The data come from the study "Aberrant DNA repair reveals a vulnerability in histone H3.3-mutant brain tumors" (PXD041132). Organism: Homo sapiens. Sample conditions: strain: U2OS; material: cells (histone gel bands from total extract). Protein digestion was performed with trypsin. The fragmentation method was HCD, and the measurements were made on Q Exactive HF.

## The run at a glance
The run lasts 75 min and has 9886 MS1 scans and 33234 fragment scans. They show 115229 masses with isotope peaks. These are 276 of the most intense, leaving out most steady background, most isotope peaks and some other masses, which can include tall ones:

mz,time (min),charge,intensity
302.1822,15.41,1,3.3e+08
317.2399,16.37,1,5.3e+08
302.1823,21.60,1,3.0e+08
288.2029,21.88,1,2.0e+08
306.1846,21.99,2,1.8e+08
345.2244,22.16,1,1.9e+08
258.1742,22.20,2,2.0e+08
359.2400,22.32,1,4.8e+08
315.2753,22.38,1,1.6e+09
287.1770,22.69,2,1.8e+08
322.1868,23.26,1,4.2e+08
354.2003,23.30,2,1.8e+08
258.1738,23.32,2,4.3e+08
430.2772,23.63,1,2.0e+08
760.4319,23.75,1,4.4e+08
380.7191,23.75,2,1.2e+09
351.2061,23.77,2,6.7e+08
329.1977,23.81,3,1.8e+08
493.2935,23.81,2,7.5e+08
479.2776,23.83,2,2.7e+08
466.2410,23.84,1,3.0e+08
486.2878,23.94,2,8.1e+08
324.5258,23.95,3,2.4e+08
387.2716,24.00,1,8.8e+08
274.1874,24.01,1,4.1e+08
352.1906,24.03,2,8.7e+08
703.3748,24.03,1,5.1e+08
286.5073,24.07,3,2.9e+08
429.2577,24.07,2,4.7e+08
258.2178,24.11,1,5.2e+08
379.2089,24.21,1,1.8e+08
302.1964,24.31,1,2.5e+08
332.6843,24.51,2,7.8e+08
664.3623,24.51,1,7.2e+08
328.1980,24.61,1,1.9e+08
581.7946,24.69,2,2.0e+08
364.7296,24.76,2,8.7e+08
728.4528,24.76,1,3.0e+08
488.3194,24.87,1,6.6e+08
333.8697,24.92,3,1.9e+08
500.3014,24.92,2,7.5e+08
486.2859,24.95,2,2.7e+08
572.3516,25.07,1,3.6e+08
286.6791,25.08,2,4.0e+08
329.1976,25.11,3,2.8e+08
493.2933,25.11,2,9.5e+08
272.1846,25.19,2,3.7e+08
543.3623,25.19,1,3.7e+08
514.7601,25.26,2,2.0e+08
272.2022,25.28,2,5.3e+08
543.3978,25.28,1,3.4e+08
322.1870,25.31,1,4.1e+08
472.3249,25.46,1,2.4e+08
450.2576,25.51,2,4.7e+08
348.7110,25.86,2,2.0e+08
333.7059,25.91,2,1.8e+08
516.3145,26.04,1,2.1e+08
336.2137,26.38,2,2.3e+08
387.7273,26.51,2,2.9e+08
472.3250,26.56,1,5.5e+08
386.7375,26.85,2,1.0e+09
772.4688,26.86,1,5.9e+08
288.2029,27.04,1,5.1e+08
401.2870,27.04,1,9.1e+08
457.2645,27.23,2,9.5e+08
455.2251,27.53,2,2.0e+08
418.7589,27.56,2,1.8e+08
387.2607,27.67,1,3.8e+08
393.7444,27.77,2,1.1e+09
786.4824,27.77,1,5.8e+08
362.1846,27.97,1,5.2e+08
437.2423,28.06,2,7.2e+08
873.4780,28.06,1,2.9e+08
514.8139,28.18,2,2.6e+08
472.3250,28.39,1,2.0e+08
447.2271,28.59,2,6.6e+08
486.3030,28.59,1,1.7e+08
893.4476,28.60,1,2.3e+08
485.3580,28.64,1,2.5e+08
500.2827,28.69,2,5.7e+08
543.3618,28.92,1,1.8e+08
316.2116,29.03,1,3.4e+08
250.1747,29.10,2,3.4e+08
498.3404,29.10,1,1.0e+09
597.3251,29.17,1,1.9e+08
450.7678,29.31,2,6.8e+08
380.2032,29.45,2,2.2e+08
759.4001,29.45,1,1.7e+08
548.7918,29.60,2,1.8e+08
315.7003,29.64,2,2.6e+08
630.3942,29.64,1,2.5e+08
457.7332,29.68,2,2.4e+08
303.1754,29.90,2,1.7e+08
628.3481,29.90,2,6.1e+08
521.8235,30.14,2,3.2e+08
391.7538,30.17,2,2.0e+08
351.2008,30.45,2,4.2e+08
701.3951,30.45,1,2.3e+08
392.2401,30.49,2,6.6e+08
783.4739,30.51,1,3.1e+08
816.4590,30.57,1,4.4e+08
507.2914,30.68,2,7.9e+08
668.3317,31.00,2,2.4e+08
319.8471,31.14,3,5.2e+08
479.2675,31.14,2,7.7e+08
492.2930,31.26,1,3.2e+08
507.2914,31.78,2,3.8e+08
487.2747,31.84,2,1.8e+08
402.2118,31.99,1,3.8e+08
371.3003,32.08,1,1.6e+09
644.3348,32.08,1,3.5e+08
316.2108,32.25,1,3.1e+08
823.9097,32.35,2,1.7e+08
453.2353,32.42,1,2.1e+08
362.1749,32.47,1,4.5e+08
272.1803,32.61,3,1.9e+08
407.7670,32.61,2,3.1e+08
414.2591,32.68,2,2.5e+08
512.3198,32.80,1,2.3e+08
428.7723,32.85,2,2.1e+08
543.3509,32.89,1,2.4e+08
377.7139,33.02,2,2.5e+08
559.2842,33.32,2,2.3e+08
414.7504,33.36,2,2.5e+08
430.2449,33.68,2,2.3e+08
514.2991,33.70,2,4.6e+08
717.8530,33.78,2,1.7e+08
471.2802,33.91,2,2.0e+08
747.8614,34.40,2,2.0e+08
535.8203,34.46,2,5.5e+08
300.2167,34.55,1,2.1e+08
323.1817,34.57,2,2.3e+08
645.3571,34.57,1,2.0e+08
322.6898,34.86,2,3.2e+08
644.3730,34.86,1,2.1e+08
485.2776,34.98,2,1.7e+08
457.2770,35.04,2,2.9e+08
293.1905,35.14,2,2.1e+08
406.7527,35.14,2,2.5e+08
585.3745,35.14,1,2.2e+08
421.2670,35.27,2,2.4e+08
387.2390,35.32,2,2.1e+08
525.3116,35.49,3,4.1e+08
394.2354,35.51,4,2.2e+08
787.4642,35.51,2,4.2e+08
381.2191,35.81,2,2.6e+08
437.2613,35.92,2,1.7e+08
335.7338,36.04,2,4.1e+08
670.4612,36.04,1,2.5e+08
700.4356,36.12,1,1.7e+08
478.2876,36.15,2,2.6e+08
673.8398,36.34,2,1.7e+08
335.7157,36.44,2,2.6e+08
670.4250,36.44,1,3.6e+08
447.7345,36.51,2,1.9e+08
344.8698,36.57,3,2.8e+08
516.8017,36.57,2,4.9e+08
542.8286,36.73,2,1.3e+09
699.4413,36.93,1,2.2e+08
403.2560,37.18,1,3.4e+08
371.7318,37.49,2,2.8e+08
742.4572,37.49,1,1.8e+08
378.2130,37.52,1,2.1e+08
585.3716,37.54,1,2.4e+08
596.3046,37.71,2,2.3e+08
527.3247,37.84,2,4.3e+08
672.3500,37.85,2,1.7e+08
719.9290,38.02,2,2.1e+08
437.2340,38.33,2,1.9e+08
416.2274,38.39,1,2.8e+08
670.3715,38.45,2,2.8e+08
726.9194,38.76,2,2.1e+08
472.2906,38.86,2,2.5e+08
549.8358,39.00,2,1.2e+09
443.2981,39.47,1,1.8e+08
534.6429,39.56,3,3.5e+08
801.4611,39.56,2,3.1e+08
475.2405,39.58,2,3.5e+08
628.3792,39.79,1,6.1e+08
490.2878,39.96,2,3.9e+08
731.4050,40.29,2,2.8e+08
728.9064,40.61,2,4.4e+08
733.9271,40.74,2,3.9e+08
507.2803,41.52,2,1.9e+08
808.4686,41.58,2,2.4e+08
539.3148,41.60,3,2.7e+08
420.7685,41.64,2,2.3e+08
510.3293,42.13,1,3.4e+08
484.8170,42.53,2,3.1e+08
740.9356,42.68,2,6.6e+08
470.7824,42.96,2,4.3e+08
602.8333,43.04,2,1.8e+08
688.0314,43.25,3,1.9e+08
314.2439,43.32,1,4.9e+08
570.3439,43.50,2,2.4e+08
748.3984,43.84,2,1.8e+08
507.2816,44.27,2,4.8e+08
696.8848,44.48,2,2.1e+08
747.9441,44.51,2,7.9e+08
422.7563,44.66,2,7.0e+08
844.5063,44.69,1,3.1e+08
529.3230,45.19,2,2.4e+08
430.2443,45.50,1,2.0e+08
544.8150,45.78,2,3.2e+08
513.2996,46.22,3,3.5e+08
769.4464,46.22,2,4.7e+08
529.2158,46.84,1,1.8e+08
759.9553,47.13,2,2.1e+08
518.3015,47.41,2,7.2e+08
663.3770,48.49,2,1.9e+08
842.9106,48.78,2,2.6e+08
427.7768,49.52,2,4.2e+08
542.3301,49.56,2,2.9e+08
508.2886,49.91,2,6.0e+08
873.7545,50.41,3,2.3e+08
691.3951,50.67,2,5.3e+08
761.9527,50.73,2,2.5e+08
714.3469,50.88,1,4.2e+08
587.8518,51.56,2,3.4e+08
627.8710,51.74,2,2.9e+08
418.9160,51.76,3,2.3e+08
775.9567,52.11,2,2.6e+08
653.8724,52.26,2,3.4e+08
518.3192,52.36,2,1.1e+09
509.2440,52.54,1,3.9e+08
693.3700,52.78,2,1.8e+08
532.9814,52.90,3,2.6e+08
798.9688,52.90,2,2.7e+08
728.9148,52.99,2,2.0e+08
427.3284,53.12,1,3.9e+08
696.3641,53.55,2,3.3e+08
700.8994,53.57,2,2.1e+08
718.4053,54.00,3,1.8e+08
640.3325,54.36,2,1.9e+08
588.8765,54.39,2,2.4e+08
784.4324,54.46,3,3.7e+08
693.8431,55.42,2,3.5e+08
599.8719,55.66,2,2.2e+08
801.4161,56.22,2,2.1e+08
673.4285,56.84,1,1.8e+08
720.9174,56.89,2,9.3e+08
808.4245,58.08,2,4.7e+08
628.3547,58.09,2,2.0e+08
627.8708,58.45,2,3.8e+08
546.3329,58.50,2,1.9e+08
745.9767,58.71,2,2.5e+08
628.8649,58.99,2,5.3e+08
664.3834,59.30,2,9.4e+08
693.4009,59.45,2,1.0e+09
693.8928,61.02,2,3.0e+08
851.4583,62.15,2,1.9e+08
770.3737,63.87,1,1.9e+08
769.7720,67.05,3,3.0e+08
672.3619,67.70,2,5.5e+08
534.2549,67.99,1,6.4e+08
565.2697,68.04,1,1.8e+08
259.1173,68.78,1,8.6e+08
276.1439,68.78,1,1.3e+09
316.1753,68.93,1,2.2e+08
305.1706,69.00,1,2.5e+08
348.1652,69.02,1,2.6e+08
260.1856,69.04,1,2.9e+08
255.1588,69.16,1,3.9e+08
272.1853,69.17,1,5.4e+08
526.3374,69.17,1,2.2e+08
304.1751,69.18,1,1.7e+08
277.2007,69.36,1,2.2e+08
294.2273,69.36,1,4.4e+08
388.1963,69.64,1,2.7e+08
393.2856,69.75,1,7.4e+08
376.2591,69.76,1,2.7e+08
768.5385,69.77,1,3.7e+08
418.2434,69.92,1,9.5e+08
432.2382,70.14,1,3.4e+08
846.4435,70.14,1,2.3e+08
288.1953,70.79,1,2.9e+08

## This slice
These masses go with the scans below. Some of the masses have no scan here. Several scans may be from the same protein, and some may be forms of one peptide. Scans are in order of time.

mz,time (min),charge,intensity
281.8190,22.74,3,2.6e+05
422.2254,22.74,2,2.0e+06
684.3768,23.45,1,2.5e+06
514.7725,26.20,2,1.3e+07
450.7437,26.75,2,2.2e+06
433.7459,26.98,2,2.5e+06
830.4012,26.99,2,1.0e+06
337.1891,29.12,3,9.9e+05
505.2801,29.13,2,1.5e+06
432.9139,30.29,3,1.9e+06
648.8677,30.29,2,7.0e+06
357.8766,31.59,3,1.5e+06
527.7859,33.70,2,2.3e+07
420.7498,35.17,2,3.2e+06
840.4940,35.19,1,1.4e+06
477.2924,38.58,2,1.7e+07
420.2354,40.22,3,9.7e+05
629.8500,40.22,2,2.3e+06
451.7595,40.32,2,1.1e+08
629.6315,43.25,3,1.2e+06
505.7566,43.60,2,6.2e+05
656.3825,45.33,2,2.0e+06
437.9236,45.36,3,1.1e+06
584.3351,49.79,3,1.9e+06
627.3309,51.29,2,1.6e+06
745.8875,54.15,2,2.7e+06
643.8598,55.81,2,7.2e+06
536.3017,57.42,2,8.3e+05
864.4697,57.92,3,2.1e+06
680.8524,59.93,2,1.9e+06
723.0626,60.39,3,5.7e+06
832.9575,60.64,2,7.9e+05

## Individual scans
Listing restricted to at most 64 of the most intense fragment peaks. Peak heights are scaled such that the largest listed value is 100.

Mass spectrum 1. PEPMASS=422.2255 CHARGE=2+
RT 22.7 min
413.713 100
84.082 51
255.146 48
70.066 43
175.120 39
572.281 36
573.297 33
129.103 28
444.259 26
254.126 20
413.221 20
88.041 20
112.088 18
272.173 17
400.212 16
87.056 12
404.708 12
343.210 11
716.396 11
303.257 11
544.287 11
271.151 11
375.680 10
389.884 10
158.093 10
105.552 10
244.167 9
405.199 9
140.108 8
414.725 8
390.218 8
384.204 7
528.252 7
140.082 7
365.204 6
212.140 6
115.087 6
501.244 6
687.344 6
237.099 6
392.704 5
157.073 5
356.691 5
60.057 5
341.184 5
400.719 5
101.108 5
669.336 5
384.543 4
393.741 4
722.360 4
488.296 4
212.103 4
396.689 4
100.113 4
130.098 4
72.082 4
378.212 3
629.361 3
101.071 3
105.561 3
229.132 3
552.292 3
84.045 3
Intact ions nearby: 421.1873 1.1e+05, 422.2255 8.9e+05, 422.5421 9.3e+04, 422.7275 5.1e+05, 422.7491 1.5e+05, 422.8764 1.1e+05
Possible sequences: {"NRETAPR": "secure"}
Interpreted peaks: 175.120 = y1 +R, 272.173 = y2 +P, 343.210 = y3 +A, 444.259 = y4 +T, 573.297 = y5 +E, 365.204 = y6^2+ +R, 271.151 = b2 +NR, 501.244 = b4 +ET, 572.281 = b5 +A, 669.336 = b6 +P, 158.093 = y1-NH3, 255.146 = y2-NH3, 356.691 = y6-NH3^2+, 254.126 = b2-NH3, 87.056 = a1, 544.287 = a5, 413.221 = prec-H2O^2+, 413.713 = prec-NH3^2+, 70.066 = imm P, 84.045 = imm E-H2O, 112.088 = imm R-NH3

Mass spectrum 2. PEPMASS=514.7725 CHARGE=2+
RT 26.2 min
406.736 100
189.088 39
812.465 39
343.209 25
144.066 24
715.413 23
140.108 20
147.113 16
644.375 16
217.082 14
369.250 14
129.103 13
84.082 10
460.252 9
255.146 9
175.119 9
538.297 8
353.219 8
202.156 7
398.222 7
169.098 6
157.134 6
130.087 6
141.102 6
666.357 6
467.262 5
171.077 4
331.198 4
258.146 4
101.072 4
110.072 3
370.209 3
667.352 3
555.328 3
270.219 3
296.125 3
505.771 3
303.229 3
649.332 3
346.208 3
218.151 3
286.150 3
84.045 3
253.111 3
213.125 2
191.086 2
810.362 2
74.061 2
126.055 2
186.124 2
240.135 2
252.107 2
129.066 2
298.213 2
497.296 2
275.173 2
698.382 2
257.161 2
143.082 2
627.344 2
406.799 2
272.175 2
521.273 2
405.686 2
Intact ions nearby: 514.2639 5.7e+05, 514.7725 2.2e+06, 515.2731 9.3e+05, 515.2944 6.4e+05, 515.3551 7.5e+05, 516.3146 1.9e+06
Possible sequences: {"DTPAK(prop)NAQK": "probable"}
Interpreted peaks: 147.113 = y1 +K, 275.173 = y2 +Q, 346.208 = y3 +A, 460.252 = y4 +N, 644.375 = y5 +K(prop), 715.413 = y6 +A, 812.465 = y7 +P, 406.736 = y7^2+, 217.082 = b2 +DT, 129.103 = y1-H2O, 130.087 = y1-NH3, 257.161 = y2-H2O, 258.146 = y2-NH3, 627.344 = y5-NH3, 698.382 = y6-NH3, 398.222 = y7-NH3^2+, 296.125 = b3-H2O, 189.088 = a2, 505.771 = prec-H2O^2+, 141.102 = int(PA-CO), 169.098 = int(PA), 353.219 = int(PAK(prop)), 370.209 = int(AK(prop)N), 467.262 = int(PAK(prop)N), 538.297 = int(PAK(prop)NA), 666.357 = int(PAK(prop)NAQ), 74.061 = imm T, 84.045 = imm Q-NH3, 84.082 = imm K-NH3, 101.072 = imm Q

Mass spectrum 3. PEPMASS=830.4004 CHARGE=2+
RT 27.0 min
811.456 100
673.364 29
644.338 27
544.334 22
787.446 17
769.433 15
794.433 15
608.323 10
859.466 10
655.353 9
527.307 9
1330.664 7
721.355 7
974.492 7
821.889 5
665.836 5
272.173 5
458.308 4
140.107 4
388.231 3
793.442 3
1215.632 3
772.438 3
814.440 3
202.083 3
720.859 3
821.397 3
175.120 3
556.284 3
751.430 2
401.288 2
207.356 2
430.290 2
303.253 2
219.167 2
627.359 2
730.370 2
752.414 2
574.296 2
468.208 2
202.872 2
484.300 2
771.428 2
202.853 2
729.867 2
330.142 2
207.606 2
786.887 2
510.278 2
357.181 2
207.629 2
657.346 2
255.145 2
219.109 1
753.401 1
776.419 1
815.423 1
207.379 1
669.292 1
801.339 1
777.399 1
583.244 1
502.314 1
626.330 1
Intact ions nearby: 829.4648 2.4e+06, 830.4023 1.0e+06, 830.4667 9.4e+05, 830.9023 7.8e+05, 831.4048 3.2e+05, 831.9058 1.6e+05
Possible sequences: {"SNQNGK(cam)DSKPSSTPR": "uncertain"}
Interpreted peaks: 175.120 = y1 +R, 272.173 = y2 +P, 644.338 = y6, 772.438 = y7 +K, 859.466 = y8 +S, 974.492 = y9 +D, 1330.664 = y12 +NGK(cam), 665.836 = y12^2+, 729.867 = y13^2+ +Q, 786.887 = y14^2+ +N, 202.083 = b2 +SN, 330.142 = b3 +Q, 801.339 = b7, 255.145 = y2-NH3, 626.330 = y6-H2O, 720.859 = y13-H2O^2+, 721.355 = y13-NH3^2+, 669.292 = b6-NH3, 821.397 = prec-H2O^2+, 821.889 = prec-NH3^2+, 730.370 = y13^2+ iso1

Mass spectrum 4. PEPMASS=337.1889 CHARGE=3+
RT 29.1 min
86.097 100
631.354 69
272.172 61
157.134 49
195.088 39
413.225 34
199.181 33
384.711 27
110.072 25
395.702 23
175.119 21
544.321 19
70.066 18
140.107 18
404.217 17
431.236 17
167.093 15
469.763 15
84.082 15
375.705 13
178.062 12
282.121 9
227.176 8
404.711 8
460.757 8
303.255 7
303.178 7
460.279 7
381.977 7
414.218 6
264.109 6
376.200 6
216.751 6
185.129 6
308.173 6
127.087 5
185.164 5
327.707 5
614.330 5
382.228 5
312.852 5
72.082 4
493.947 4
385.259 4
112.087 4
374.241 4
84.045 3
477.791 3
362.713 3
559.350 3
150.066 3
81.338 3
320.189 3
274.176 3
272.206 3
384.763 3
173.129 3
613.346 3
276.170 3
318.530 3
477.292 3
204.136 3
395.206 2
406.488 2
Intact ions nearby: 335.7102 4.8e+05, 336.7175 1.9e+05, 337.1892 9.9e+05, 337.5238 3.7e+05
Possible sequences: {"ALGHSIQQR": "secure"}
Interpreted peaks: 175.119 = y1 +R, 303.178 = y2 +Q, 431.236 = y3 +Q, 544.321 = y4 +I, 631.354 = y5 +S, 384.711 = y6^2+ +H, 413.225 = y7^2+ +G, 469.763 = y8^2+ +L, 185.129 = b2 +AL, 613.346 = y5-H2O, 614.330 = y5-NH3, 375.705 = y6-H2O^2+, 376.200 = y6-NH3^2+, 404.217 = y7-H2O^2+, 404.711 = y7-NH3^2+, 460.757 = y8-H2O^2+, 157.134 = a2, 167.093 = int(GH-CO), 195.088 = int(GH), 264.109 = int(GHS-H2O), 282.121 = int(GHS), 308.173 = int(LGH), 395.206 = int(LGHS), 84.045 = imm Q-NH3, 86.097 = imm L/I, 110.072 = imm H, 112.087 = imm R-NH3

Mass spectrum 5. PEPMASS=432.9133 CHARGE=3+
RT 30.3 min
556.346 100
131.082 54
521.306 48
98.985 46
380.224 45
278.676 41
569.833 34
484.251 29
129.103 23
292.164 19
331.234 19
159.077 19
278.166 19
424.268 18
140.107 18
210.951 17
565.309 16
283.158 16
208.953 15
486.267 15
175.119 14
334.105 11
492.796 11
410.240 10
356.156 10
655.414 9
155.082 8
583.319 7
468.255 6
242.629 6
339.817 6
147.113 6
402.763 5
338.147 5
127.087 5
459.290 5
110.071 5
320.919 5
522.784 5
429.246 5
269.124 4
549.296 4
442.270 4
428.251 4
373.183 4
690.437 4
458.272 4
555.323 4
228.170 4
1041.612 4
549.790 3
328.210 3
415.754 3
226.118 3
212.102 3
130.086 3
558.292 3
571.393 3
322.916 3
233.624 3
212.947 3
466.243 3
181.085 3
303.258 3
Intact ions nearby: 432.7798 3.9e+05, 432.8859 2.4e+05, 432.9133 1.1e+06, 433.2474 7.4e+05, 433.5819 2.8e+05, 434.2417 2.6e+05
Possible sequences: {"SAPGGGSKVPQK(prop)K": "probable"}
Interpreted peaks: 147.113 = y1 +K, 331.234 = y2 +K(prop), 459.290 = y3 +Q, 556.346 = y4 +P, 278.676 = y4^2+, 655.414 = y5 +V, 328.210 = y5^2+, 492.796 = y9^2+, 1041.612 = y10 +G, 521.306 = y10^2+, 569.833 = y11^2+ +P, 380.224 = y11^3+, 159.077 = b2 +SA, 129.103 = y1-H2O, 130.086 = y1-NH3, 442.270 = y3-NH3, 131.082 = a2, 127.087 = int(PG-CO), 155.082 = int(PG), 212.102 = int(PGG), 226.118 = int(PQ), 228.170 = int(KV), 269.124 = int(PGGG), 356.156 = int(PGGGS), 410.240 = int(PQK(prop)), 484.251 = int(PGGGSK)

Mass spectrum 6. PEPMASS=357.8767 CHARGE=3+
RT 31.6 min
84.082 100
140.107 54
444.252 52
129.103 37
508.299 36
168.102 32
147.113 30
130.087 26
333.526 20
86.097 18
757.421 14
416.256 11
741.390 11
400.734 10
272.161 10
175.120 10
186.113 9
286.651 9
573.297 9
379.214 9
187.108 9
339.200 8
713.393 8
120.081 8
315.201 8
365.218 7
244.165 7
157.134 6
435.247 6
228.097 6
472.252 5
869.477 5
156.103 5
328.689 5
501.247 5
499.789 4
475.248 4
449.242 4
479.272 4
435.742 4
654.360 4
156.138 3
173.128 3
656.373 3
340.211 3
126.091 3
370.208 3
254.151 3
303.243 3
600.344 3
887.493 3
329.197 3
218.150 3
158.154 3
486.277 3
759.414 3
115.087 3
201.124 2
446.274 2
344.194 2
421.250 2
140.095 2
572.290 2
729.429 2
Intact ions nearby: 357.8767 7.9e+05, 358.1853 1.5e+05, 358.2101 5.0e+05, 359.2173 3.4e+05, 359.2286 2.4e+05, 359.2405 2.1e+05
Possible sequences: {"K(prop)SIRDTPAK": "favoured", "(prop)-KSIRDTPAK": "outside chance"}
Interpreted peaks (first sequence): 147.113 = y1 +K, 218.150 = y2 +A, 315.201 = y3 +P, 344.194 = y6^2+ +RDT, 400.734 = y7^2+ +I, 887.493 = y8 +S, 444.252 = y8^2+, 272.161 = b2 +K(prop)S, 656.373 = b5 +IRD, 328.689 = b5^2+, 757.421 = b6 +T, 379.214 = b6^2+, 129.103 = y1-H2O, 130.087 = y1-NH3, 201.124 = y2-NH3, 869.477 = y8-H2O, 435.247 = y8-H2O^2+, 435.742 = y8-NH3^2+, 254.151 = b2-H2O, 370.208 = b6-H2O^2+, 157.134 = a1, 244.165 = a2, 729.429 = a6, 472.252 = int(SIRD), 84.082 = imm K-NH3, 86.097 = imm L/I

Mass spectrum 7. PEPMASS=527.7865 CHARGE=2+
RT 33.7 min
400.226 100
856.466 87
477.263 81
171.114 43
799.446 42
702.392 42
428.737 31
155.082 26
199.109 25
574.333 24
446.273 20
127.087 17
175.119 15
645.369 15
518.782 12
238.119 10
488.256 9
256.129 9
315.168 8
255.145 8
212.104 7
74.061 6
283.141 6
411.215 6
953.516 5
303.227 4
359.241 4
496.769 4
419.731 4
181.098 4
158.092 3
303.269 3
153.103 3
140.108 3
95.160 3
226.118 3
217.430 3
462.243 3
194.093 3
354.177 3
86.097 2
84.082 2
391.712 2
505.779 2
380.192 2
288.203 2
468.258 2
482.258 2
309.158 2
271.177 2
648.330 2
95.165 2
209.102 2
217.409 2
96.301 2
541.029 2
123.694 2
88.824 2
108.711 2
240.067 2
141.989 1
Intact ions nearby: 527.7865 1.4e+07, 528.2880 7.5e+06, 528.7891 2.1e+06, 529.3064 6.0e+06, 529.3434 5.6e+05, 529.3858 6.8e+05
Possible sequences: {"TPGPGAQSALR": "secure"}
Interpreted peaks: 175.119 = y1 +R, 288.203 = y2 +L, 359.241 = y3 +A, 446.273 = y4 +S, 574.333 = y5 +Q, 645.369 = y6 +A, 702.392 = y7 +G, 799.446 = y8 +P, 400.226 = y8^2+, 856.466 = y9 +G, 428.737 = y9^2+, 953.516 = y10 +P, 477.263 = y10^2+, 199.109 = b2 +TP, 256.129 = b3 +G, 158.092 = y1-NH3, 271.177 = y2-NH3, 391.712 = y8-NH3^2+, 419.731 = y9-H2O^2+, 468.258 = y10-H2O^2+, 181.098 = b2-H2O, 238.119 = b3-H2O, 74.061 = a1, 171.114 = a2, 518.782 = prec-H2O^2+, 127.087 = int(PG-CO), 155.082 = int(PG), 212.104 = int(GPG), 226.118 = int(PGA), 283.141 = int(GPGA), 309.158 = int(PGPG), 354.177 = int(PGAQ), 380.192 = int(PGPGA), 86.097 = imm L/I

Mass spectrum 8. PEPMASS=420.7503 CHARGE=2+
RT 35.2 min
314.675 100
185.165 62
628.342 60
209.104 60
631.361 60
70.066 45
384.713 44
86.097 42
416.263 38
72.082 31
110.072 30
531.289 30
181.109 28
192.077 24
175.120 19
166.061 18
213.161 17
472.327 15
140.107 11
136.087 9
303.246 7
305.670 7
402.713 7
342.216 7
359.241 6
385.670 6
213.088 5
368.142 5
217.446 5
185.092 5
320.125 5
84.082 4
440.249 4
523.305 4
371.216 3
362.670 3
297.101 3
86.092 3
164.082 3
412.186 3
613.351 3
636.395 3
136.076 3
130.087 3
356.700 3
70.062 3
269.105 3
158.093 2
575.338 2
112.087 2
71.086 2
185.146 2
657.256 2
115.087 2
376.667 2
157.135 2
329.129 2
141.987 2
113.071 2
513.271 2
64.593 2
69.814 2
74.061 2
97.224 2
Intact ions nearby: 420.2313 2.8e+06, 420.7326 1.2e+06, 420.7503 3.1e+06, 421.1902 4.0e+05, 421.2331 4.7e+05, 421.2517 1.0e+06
Possible sequences: {"VLPDGK(prop)R": "probable"}
Interpreted peaks: 175.120 = y1 +R, 359.241 = y2 +K(prop), 416.263 = y3 +G, 531.289 = y4 +D, 628.342 = y5 +P, 314.675 = y5^2+, 371.216 = y6^2+ +L, 213.161 = b2 +VL, 158.093 = y1-NH3, 342.216 = y2-NH3, 305.670 = y5-H2O^2+, 185.165 = a2, 185.092 = int(PD-CO), 213.088 = int(PD), 70.066 = imm P, 72.082 = imm V, 86.097 = imm L/I, 112.087 = imm R-NH3

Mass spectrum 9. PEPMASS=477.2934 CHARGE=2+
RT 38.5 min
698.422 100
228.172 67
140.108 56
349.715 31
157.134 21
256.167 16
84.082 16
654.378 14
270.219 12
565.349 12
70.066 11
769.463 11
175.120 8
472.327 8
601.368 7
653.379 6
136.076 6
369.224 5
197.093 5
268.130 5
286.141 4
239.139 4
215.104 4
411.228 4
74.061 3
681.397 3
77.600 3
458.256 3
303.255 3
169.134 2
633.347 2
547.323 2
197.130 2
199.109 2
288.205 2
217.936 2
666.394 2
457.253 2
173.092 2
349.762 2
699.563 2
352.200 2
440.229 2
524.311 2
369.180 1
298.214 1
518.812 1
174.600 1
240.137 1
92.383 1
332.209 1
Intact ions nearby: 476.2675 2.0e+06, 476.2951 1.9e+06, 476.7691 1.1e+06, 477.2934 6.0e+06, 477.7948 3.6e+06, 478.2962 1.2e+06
Possible sequences: {"K(prop)APEK(prop)LR": "probable"}
Interpreted peaks: 175.120 = y1 +R, 288.205 = y2 +L, 472.327 = y3 +K(prop), 601.368 = y4 +E, 698.422 = y5 +P, 349.715 = y5^2+, 769.463 = y6 +A, 256.167 = b2 +K(prop)A, 681.397 = y5-NH3, 239.139 = b2-NH3, 157.134 = a1, 228.172 = a2, 270.219 = int(K(prop)L-CO), 298.214 = int(K(prop)L), 411.228 = int(PEK(prop)), 524.311 = int(PEK(prop)L), 70.066 = imm P

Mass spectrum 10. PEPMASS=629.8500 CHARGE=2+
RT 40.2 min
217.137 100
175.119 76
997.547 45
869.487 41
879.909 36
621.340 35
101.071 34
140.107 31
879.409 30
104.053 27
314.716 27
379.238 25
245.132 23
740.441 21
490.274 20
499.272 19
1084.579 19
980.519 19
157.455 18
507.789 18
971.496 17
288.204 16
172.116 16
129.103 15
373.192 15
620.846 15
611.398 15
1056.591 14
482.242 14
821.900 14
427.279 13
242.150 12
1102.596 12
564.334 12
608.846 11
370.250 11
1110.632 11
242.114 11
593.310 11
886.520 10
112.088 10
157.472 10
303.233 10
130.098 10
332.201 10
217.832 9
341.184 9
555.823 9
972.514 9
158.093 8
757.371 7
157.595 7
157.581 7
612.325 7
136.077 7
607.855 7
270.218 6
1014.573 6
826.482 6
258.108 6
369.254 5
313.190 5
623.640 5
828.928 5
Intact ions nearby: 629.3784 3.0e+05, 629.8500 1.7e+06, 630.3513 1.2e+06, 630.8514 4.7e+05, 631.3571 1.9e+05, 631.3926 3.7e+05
Possible sequences: {"MLQEEK(prop)RLR": "probable"}
Interpreted peaks: 175.119 = y1 +R, 288.204 = y2 +L, 314.716 = y4^2+ +K(prop)R, 379.238 = y5^2+ +E, 886.520 = y6 +E, 1014.573 = y7 +Q, 507.789 = y7^2+, 564.334 = y8^2+ +L, 245.132 = b2 +ML, 373.192 = b3 +Q, 971.496 = b7, 1084.579 = b8 +L, 158.093 = y1-NH3, 427.279 = y3-NH3, 611.398 = y4-NH3, 740.441 = y5-NH3, 869.487 = y6-NH3, 997.547 = y7-NH3, 499.272 = y7-NH3^2+, 1110.632 = y8-NH3, 555.823 = y8-NH3^2+, 217.137 = a2, 1056.591 = a8, 620.846 = prec-H2O^2+, 621.340 = prec-NH3^2+, 242.150 = int(LQ), 258.108 = int(QE), 101.071 = imm Q, 104.053 = imm M, 112.088 = imm R-NH3

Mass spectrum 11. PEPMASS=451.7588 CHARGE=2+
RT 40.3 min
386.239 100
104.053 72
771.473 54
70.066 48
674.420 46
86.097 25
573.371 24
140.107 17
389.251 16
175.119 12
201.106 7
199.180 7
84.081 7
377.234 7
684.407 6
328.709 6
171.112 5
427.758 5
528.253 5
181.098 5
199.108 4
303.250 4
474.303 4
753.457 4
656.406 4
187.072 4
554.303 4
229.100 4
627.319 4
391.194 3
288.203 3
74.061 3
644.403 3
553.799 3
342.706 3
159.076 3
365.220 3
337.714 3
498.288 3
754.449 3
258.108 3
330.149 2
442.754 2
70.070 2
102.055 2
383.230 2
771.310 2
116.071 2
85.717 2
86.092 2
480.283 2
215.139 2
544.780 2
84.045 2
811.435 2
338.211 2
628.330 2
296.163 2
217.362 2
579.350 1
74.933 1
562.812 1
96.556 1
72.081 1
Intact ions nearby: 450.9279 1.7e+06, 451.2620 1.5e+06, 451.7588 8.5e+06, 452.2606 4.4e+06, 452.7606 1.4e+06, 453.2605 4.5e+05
Possible sequences: {"MPTK(prop)TLR": "probable"}
Interpreted peaks: 175.119 = y1 +R, 288.203 = y2 +L, 389.251 = y3 +T, 573.371 = y4 +K(prop), 674.420 = y5 +T, 337.714 = y5^2+, 771.473 = y6 +P, 386.239 = y6^2+, 229.100 = b2 +MP, 330.149 = b3 +T, 656.406 = y5-H2O, 328.709 = y5-H2O^2+, 753.457 = y6-H2O, 754.449 = y6-NH3, 377.234 = y6-H2O^2+, 201.106 = a2, 442.754 = prec-H2O^2+, 171.112 = int(PT-CO), 181.098 = int(PT-H2O), 199.108 = int(PT), 215.139 = int(TL), 365.220 = int(PTK(prop)-H2O), 383.230 = int(PTK(prop)), 70.066 = imm P, 74.061 = imm T, 86.097 = imm L/I, 104.053 = imm M

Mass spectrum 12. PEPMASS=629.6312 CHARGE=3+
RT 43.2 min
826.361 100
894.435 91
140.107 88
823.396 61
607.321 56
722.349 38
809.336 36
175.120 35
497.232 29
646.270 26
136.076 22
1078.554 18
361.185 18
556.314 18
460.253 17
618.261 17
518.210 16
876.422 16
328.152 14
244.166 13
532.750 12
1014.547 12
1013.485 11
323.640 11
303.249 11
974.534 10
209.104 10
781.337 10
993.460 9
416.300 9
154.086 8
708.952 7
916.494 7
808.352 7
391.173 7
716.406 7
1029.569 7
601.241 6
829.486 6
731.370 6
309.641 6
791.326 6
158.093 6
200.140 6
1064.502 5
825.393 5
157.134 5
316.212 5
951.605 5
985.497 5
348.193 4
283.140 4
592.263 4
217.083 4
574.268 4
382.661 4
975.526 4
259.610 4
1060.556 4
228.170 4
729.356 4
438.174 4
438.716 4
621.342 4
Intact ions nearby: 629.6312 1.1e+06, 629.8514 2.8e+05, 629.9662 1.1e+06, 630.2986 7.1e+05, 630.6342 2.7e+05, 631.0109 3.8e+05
Possible sequences: {"HAHGDQYK(prop)ATDFVADR": "probable"}
Interpreted peaks: 175.120 = y1 +R, 361.185 = y3 +AD, 460.253 = y4 +V, 607.321 = y5 +F, 722.349 = y6 +D, 823.396 = y7 +T, 894.435 = y8 +A, 1078.554 = y9 +K(prop), 209.104 = b2 +HA, 518.210 = b5 +HGD, 259.610 = b5^2+, 646.270 = b6 +Q, 323.640 = b6^2+, 809.336 = b7 +Y, 993.460 = b8 +K(prop), 497.232 = b8^2+, 1064.502 = b9 +A, 532.750 = b9^2+, 158.093 = y1-NH3, 876.422 = y8-H2O, 438.716 = y8-H2O^2+, 1060.556 = y9-H2O, 328.152 = b3-H2O, 791.326 = b7-H2O, 574.268 = b10-H2O^2+, 781.337 = a7, 217.083 = int(TD), 348.193 = int(YK(prop)), 438.174 = int(HGDQ), 136.076 = imm Y

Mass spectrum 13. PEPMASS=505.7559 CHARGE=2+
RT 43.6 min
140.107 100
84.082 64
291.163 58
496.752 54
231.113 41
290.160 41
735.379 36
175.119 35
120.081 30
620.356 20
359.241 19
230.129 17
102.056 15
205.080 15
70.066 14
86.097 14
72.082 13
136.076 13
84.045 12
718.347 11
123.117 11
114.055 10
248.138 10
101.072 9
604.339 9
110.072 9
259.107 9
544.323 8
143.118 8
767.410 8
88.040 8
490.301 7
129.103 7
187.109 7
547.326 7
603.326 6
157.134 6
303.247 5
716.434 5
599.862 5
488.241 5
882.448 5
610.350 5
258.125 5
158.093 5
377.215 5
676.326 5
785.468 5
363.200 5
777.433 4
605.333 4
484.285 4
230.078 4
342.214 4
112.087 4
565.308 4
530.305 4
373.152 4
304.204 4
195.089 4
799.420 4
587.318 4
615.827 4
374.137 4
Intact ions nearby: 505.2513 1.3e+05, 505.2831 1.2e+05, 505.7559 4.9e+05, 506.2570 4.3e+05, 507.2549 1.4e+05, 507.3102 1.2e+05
Possible sequences: {"QFDNFK(prop)R": "probable"}
Interpreted peaks: 175.119 = y1 +R, 359.241 = y2 +K(prop), 620.356 = y4 +NF, 735.379 = y5 +D, 882.448 = y6 +F, 158.093 = y1-NH3, 342.214 = y2-NH3, 603.326 = y4-NH3, 718.347 = y5-NH3, 258.125 = b2-H2O, 259.107 = b2-NH3, 373.152 = b3-H2O, 374.137 = b3-NH3, 101.072 = a1, 248.138 = a2, 496.752 = prec-H2O^2+, 84.045 = imm Q-NH3, 88.040 = imm D, 112.087 = imm R-NH3, 120.081 = imm F

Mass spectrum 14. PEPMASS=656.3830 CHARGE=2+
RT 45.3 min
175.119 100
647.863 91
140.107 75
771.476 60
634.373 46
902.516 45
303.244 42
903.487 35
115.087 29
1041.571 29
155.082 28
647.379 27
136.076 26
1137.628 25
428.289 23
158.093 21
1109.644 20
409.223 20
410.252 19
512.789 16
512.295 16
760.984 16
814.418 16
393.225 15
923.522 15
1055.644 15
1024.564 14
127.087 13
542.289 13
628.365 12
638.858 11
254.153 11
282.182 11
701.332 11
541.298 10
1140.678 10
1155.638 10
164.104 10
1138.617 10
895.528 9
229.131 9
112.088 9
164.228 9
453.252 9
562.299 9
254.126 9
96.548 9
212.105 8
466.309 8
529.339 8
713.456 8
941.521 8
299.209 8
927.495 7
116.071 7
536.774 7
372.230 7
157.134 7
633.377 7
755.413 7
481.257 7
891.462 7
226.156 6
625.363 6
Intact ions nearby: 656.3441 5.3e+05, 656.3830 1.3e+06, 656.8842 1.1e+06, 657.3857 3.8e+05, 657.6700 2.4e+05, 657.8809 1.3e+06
Possible sequences: {"GPVRMPTK(prop)TLR": "probable"}
Interpreted peaks: 175.119 = y1 +R, 771.476 = y6, 902.516 = y7 +M, 155.082 = b2 +GP, 254.153 = b3 +V, 410.252 = b4 +R, 541.298 = b5 +M, 923.522 = b8 +PTK(prop), 1024.564 = b9 +T, 512.789 = b9^2+, 158.093 = y1-NH3, 372.230 = y3-NH3, 393.225 = b4-NH3, 453.252 = b8-H2O^2+, 127.087 = a2, 226.156 = a3, 895.528 = a8, 647.379 = prec-H2O^2+, 647.863 = prec-NH3^2+, 112.088 = imm R-NH3

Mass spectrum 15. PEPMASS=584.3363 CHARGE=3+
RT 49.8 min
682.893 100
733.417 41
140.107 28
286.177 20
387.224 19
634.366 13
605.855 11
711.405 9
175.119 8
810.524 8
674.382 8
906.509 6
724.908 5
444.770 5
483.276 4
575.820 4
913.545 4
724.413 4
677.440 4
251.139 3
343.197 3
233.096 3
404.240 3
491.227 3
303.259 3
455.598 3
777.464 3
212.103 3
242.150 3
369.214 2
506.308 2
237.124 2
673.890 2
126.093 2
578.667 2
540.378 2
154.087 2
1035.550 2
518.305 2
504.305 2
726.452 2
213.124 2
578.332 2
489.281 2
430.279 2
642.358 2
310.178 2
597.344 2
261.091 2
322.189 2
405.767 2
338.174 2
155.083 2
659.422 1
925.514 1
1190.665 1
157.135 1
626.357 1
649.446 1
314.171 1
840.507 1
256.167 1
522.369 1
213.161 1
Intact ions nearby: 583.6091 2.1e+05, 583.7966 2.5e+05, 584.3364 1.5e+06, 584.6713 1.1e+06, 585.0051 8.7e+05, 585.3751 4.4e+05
Possible sequences: {"TK(prop)TPGPGAQSALRALAR": "uncertain"}
Interpreted peaks: 175.119 = y1 +R, 430.279 = y4 +ALA, 605.855 = y12^2+, 634.366 = y13^2+ +G, 682.893 = y14^2+ +P, 455.598 = y14^3+, 733.417 = y15^2+ +T, 489.281 = y15^3+, 286.177 = b2 +TK(prop), 387.224 = b3 +T, 840.507 = y8-NH3, 597.344 = y12-NH3^2+, 673.890 = y14-H2O^2+, 674.382 = y14-NH3^2+, 724.413 = y15-H2O^2+, 724.908 = y15-NH3^2+, 369.214 = b3-H2O, 578.332 = prec-H2O^3+, 578.667 = prec-NH3^3+, 155.083 = int(PG), 212.103 = int(GPG), 256.167 = int(ALA)

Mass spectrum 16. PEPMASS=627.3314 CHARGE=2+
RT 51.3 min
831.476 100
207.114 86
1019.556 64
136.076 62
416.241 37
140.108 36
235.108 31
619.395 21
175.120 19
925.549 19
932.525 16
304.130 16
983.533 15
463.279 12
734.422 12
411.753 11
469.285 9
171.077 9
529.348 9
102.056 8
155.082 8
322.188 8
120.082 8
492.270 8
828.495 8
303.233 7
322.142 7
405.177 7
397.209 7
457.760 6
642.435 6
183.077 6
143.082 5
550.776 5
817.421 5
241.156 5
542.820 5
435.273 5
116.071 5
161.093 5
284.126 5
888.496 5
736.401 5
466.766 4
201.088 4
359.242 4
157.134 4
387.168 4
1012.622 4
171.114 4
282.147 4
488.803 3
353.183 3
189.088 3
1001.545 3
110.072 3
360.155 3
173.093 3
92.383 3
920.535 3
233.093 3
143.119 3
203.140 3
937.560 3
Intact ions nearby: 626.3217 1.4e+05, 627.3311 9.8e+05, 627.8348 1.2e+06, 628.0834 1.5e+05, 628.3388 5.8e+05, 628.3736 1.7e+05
Possible sequences: {"AYSTPDK(prop)IFR": "probable"}
Interpreted peaks: 175.120 = y1 +R, 322.188 = y2 +F, 435.273 = y3 +I, 619.395 = y4 +K(prop), 734.422 = y5 +D, 831.476 = y6 +P, 416.241 = y6^2+, 932.525 = y7 +T, 466.766 = y7^2+, 1019.556 = y8 +S, 235.108 = b2 +AY, 322.142 = b3 +S, 457.760 = y7-H2O^2+, 1001.545 = y8-H2O, 304.130 = b3-H2O, 405.177 = b4-H2O, 207.114 = a2, 161.093 = int(ST-CO), 171.077 = int(ST-H2O), 189.088 = int(ST), 397.209 = int(PDK(prop)), 120.082 = imm F, 136.076 = imm Y

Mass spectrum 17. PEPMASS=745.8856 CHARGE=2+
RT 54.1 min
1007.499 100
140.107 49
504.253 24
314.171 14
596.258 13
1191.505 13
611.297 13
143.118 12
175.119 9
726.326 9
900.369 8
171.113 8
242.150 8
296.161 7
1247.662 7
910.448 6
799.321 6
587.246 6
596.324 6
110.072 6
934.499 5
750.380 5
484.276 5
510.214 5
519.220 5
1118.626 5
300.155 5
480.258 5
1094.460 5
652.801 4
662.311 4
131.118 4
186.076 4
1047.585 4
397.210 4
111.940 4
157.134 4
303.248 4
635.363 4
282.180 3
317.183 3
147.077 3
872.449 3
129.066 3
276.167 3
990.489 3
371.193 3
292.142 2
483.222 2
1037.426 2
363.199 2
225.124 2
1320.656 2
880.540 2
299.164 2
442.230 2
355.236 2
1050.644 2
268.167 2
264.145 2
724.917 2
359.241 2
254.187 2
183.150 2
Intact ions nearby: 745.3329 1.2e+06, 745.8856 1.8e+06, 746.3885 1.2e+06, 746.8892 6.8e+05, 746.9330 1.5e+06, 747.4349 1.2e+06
Possible sequences: {"GLEK(prop)PK(prop)DMGFTR": "probable"}
Interpreted peaks: 175.119 = y1 +R, 276.167 = y2 +T, 480.258 = y4 +GF, 611.297 = y5 +M, 726.326 = y6 +D, 910.448 = y7 +K(prop), 1007.499 = y8 +P, 504.253 = y8^2+, 1320.656 = y10 +EK(prop), 171.113 = b2 +GL, 300.155 = b3 +E, 484.276 = b4 +K(prop), 143.118 = a2, 254.187 = int(K(prop)P-CO), 282.180 = int(K(prop)P), 296.161 = int(EK(prop)-H2O), 314.171 = int(EK(prop)), 397.210 = int(PK(prop)D)

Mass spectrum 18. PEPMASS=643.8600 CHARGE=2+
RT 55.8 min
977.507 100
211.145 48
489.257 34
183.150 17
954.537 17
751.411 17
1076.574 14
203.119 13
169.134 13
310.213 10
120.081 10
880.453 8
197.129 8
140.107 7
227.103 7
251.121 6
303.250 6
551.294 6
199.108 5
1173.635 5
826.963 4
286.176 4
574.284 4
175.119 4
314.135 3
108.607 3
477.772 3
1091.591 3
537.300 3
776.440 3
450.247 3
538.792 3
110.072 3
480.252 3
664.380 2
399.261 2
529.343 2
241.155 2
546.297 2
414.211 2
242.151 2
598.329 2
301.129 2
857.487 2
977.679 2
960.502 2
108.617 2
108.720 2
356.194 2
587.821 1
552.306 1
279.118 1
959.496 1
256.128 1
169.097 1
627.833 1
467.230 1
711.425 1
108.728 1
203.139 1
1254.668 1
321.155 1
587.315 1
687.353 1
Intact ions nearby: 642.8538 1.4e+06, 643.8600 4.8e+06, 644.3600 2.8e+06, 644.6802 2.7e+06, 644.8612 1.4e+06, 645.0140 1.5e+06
Possible sequences: {"LPVPESITGFAR": "secure"}
Interpreted peaks: 175.119 = y1 +R, 450.247 = y4 +GFA, 551.294 = y5 +T, 664.380 = y6 +I, 751.411 = y7 +S, 880.453 = y8 +E, 977.507 = y9 +P, 489.257 = y9^2+, 1076.574 = y10 +V, 538.792 = y10^2+, 1173.635 = y11 +P, 587.315 = y11^2+, 211.145 = b2 +LP, 310.213 = b3 +V, 959.496 = y9-H2O, 480.252 = y9-H2O^2+, 183.150 = a2, 169.134 = int(PV-CO), 197.129 = int(PV), 199.108 = int(PE-CO), 227.103 = int(PE), 314.135 = int(PES), 120.081 = imm F, 587.821 = y11^2+ iso1, 960.502 = y9-H2O iso1

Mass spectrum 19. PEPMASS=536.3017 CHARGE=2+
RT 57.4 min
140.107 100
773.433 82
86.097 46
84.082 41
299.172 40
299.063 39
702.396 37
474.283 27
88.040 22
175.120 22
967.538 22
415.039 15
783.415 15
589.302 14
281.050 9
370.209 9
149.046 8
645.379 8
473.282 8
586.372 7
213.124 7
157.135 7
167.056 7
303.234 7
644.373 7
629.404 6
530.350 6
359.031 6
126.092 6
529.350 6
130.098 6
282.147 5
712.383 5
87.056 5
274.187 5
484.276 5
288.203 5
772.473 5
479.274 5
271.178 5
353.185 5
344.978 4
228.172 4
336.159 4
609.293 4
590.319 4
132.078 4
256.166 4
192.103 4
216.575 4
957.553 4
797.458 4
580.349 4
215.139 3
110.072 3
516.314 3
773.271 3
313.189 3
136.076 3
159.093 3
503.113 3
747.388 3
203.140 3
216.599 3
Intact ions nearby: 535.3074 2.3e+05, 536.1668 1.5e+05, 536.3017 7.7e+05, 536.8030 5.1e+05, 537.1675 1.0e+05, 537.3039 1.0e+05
Possible sequences: {"NK(prop)ALDWLR": "probable"}
Interpreted peaks: 175.120 = y1 +R, 288.203 = y2 +L, 474.283 = y3 +W, 702.396 = y5 +LD, 773.433 = y6 +A, 957.553 = y7 +K(prop), 479.274 = y7^2+, 299.172 = b2 +NK(prop), 370.209 = b3 +A, 282.147 = b2-NH3, 353.185 = b3-NH3, 87.056 = a1, 271.178 = a2, 228.172 = int(K(prop)A-CO), 256.166 = int(K(prop)A), 484.276 = int(K(prop)ALD), 86.097 = imm L/I, 88.040 = imm D, 159.093 = imm W

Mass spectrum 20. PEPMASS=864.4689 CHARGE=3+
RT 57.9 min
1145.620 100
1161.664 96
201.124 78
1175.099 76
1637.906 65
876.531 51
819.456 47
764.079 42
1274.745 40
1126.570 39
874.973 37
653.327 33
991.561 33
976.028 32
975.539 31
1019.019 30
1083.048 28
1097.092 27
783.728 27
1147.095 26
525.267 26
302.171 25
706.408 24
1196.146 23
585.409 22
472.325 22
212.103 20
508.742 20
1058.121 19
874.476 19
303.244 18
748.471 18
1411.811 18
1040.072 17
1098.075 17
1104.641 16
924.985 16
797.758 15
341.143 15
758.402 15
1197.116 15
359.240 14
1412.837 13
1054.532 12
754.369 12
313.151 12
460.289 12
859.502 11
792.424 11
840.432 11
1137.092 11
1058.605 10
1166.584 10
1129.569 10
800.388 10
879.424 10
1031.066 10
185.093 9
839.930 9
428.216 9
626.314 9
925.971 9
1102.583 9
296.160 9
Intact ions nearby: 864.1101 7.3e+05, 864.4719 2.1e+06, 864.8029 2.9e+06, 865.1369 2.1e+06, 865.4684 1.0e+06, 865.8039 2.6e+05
Possible sequences: {"SITPNEK(prop)QPEHLGLDQYIIK(prop)R": "probable"}
Interpreted peaks: 359.240 = y2 +K(prop)R, 472.325 = y3 +I, 585.409 = y4 +I, 748.471 = y5 +Y, 876.531 = y6 +Q, 991.561 = y7 +D, 1104.641 = y8 +L, 1161.664 = y9 +G, 1274.745 = y10 +L, 1411.811 = y11 +H, 706.408 = y11^2+, 1637.906 = y13 +PE, 819.456 = y13^2+, 975.539 = y15^2+ +K(prop)Q, 1040.072 = y16^2+ +E, 1097.092 = y17^2+ +N, 1145.620 = y18^2+ +P, 764.079 = y18^3+, 1196.146 = y19^2+ +T, 797.758 = y19^3+, 201.124 = b2 +SI, 302.171 = b3 +T, 859.502 = y6-NH3, 874.476 = y14-H2O^2+, 874.973 = y14-NH3^2+, 1031.066 = y16-H2O^2+, 1137.092 = y18-NH3^2+, 212.103 = int(PN), 313.151 = int(TPN), 341.143 = int(PNE), 428.216 = int(NEK(prop)), 525.267 = int(PNEK(prop)), 653.327 = int(PNEK(prop)Q)

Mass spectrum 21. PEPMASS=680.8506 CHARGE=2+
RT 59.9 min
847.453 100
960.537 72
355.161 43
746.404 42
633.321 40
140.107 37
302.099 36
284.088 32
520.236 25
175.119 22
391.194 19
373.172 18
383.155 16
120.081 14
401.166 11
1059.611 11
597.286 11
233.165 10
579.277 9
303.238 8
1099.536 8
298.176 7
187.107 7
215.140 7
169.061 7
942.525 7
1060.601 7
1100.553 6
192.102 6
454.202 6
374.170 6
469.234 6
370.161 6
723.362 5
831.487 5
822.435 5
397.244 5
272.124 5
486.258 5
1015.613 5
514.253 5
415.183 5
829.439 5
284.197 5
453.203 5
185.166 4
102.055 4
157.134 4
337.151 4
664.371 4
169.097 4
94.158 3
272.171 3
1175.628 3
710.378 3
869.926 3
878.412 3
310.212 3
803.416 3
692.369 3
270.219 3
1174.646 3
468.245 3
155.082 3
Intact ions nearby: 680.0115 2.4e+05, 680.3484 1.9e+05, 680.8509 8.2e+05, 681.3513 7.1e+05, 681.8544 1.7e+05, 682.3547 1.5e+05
Possible sequences: {"EGDVLTLLESER": "secure"}
Interpreted peaks: 175.119 = y1 +R, 391.194 = y3 +SE, 520.236 = y4 +E, 633.321 = y5 +L, 746.404 = y6 +L, 847.453 = y7 +T, 960.537 = y8 +L, 1059.611 = y9 +V, 302.099 = b3 +EGD, 401.166 = b4 +V, 514.253 = b5 +L, 374.170 = y3-NH3, 829.439 = y7-H2O, 942.525 = y8-H2O, 169.061 = b2-H2O, 284.088 = b3-H2O, 383.155 = b4-H2O, 597.286 = b6-H2O, 710.378 = b7-H2O, 102.055 = a1, 373.172 = a4, 486.258 = a5, 215.140 = int(LT), 272.124 = int(GDV)

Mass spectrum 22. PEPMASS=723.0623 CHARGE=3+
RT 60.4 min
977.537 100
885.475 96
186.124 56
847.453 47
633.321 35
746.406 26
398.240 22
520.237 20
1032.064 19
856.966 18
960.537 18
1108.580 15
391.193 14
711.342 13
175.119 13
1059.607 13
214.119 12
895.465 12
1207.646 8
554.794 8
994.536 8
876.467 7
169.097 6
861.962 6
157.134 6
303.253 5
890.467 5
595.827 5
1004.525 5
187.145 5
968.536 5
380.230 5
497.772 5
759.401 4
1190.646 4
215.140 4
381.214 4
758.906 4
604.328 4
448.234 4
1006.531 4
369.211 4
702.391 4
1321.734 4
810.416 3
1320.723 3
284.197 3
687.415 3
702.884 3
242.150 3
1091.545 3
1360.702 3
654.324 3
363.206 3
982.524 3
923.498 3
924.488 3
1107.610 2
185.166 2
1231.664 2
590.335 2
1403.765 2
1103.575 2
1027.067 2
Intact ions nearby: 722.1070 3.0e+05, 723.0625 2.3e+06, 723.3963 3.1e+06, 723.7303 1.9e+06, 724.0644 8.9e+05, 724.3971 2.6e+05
Compared with scan 21, the neutral mass is about 806.48 Da heavier. The peaks in common include scan 21's y1, y3, y4, y5, y6, y7, y8 and y9. Shifted by that mass: scan 21's b3 to 1108.580 (b10 here), b4 to 1207.646 (b11 here), b5 to 1320.723 (b12 here).
Possible sequences: {"NVK(prop)GPVREGDVLTLLESER": "probable"}
Interpreted peaks: 175.119 = y1 +R, 391.193 = y3 +SE, 520.237 = y4 +E, 633.321 = y5 +L, 746.406 = y6 +L, 847.453 = y7 +T, 960.537 = y8 +L, 1059.607 = y9 +V, 1231.664 = y11 +GD, 1360.702 = y12 +E, 758.906 = y13^2+ +R, 856.966 = y15^2+ +PV, 885.475 = y16^2+ +G, 977.537 = y17^2+ +K(prop), 1027.067 = y18^2+ +V, 214.119 = b2 +NV, 398.240 = b3 +K(prop), 1108.580 = b10, 554.794 = b10^2+, 1207.646 = b11 +V, 604.328 = b11^2+, 1320.723 = b12 +L, 876.467 = y16-H2O^2+, 968.536 = y17-H2O^2+, 380.230 = b3-H2O, 381.214 = b3-NH3, 1091.545 = b10-NH3, 1403.765 = b13-H2O, 702.391 = b13-H2O^2+, 702.884 = b13-NH3^2+, 186.124 = a2, 187.145 = int(LT-CO), 215.140 = int(LT), 242.150 = int(K(prop)G), 284.197 = int(VK(prop)), 654.324 = int(PVREGD), 759.401 = y13^2+ iso1, 1321.734 = b12 iso1

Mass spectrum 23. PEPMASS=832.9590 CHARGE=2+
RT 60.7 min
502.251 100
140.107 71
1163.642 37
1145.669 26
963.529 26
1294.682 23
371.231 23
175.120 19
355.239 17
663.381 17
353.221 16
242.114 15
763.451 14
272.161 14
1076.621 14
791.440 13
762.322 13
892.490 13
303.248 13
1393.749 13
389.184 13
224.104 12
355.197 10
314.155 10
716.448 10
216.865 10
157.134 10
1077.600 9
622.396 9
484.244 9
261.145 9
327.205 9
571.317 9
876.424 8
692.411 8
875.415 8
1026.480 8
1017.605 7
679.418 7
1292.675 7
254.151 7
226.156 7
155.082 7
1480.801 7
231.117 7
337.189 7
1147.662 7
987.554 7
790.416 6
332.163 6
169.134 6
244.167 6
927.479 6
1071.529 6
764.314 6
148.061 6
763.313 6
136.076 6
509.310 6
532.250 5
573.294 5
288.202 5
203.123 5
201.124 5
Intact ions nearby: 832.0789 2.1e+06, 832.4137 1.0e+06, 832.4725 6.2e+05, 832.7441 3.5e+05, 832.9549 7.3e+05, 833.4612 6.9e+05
Possible sequences: {"K(prop)SVMSLAEAGK(prop)LYR": "probable"}
Interpreted peaks: 175.120 = y1 +R, 692.411 = y5, 763.451 = y6 +A, 892.490 = y7 +E, 963.529 = y8 +A, 1076.621 = y9 +L, 1163.642 = y10 +S, 1294.682 = y11 +M, 1393.749 = y12 +V, 1480.801 = y13 +S, 272.161 = b2 +K(prop)S, 371.231 = b3 +V, 254.151 = b2-H2O, 353.221 = b3-H2O, 157.134 = a1, 244.167 = a2, 314.155 = int(MSL-H2O), 332.163 = int(MSL), 136.076 = imm Y

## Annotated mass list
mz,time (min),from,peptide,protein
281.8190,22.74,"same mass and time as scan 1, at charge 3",NRETAPR,ATXN10
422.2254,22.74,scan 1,NRETAPR,ATXN10
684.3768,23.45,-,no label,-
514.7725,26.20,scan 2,DTPAK(prop)NAQK,NPM1
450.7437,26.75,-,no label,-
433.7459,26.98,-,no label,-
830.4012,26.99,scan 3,SNQNGK(cam)DSKPSSTPR (only a guess),"NPM1, if the peptide is right"
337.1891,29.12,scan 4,ALGHSIQQR,CCDC51
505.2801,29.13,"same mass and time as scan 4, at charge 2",ALGHSIQQR,CCDC51
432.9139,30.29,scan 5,SAPGGGSKVPQK(prop)K,NPM1
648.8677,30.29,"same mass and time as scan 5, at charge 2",SAPGGGSKVPQK(prop)K,NPM1
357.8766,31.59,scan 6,K(prop)SIRDTPAK (site uncertain),NPM1
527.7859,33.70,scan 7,TPGPGAQSALR,RPS14
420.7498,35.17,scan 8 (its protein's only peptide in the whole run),VLPDGK(prop)R,AAMP (rests on one peptide)
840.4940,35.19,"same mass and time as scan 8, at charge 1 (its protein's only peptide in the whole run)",VLPDGK(prop)R,AAMP (rests on one peptide)
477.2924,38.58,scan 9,K(prop)APEK(prop)LR,VPS26A
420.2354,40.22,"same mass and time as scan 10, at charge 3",MLQEEK(prop)RLR,CCDC51
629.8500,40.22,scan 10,MLQEEK(prop)RLR,CCDC51
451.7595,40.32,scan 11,MPTK(prop)TLR,RPS20
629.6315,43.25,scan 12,HAHGDQYK(prop)ATDFVADR,IDH2
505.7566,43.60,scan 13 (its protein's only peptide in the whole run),QFDNFK(prop)R,FIBP (rests on one peptide)
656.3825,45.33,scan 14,GPVRMPTK(prop)TLR,RPS20
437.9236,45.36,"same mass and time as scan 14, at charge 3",GPVRMPTK(prop)TLR,RPS20
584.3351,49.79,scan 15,TK(prop)TPGPGAQSALRALAR (only a guess),"RPS14, if the peptide is right"
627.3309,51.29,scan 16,AYSTPDK(prop)IFR,MICU1
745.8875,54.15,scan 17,GLEK(prop)PK(prop)DMGFTR,MICU1
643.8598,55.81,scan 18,LPVPESITGFAR,CISD2
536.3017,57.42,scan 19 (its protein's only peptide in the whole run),NK(prop)ALDWLR,B3GAT3 (rests on one peptide)
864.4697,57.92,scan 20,SITPNEK(prop)QPEHLGLDQYIIK(prop)R,MICU1
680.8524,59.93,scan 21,EGDVLTLLESER,RPS28
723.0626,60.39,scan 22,NVK(prop)GPVREGDVLTLLESER,RPS28
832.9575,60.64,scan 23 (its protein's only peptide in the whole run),K(prop)SVMSLAEAGK(prop)LYR,CALB2 (rests on one peptide)

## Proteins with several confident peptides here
- Scans 2, 5 and 6: 3 peptides of Nucleophosmin (NPM1, P06748). These scans cover residues 143-155 and 194-206 of its 294 residues. Scan 3 may belong here too.
- Scans 4 and 10: 2 peptides of Mitochondrial potassium channel (CCDC51, Q96ER9). These scans cover residues 66-74 and 157-165 of its 411 residues.
- Scans 11 and 14: 2 peptides of Small ribosomal subunit protein uS10 (RPS20, P60866). These scans cover residues 52-62 of its 119 residues.
- Scans 16, 17 and 20: 3 peptides of Calcium uptake protein 1, mitochondrial (MICU1, Q9BPX6). These scans cover residues 120-129, 155-175 and 444-455 of its 476 residues.
- Scans 21 and 22: 2 peptides of Small ribosomal subunit protein eS28 (RPS28, P62857). These scans cover residues 45-63 of its 69 residues.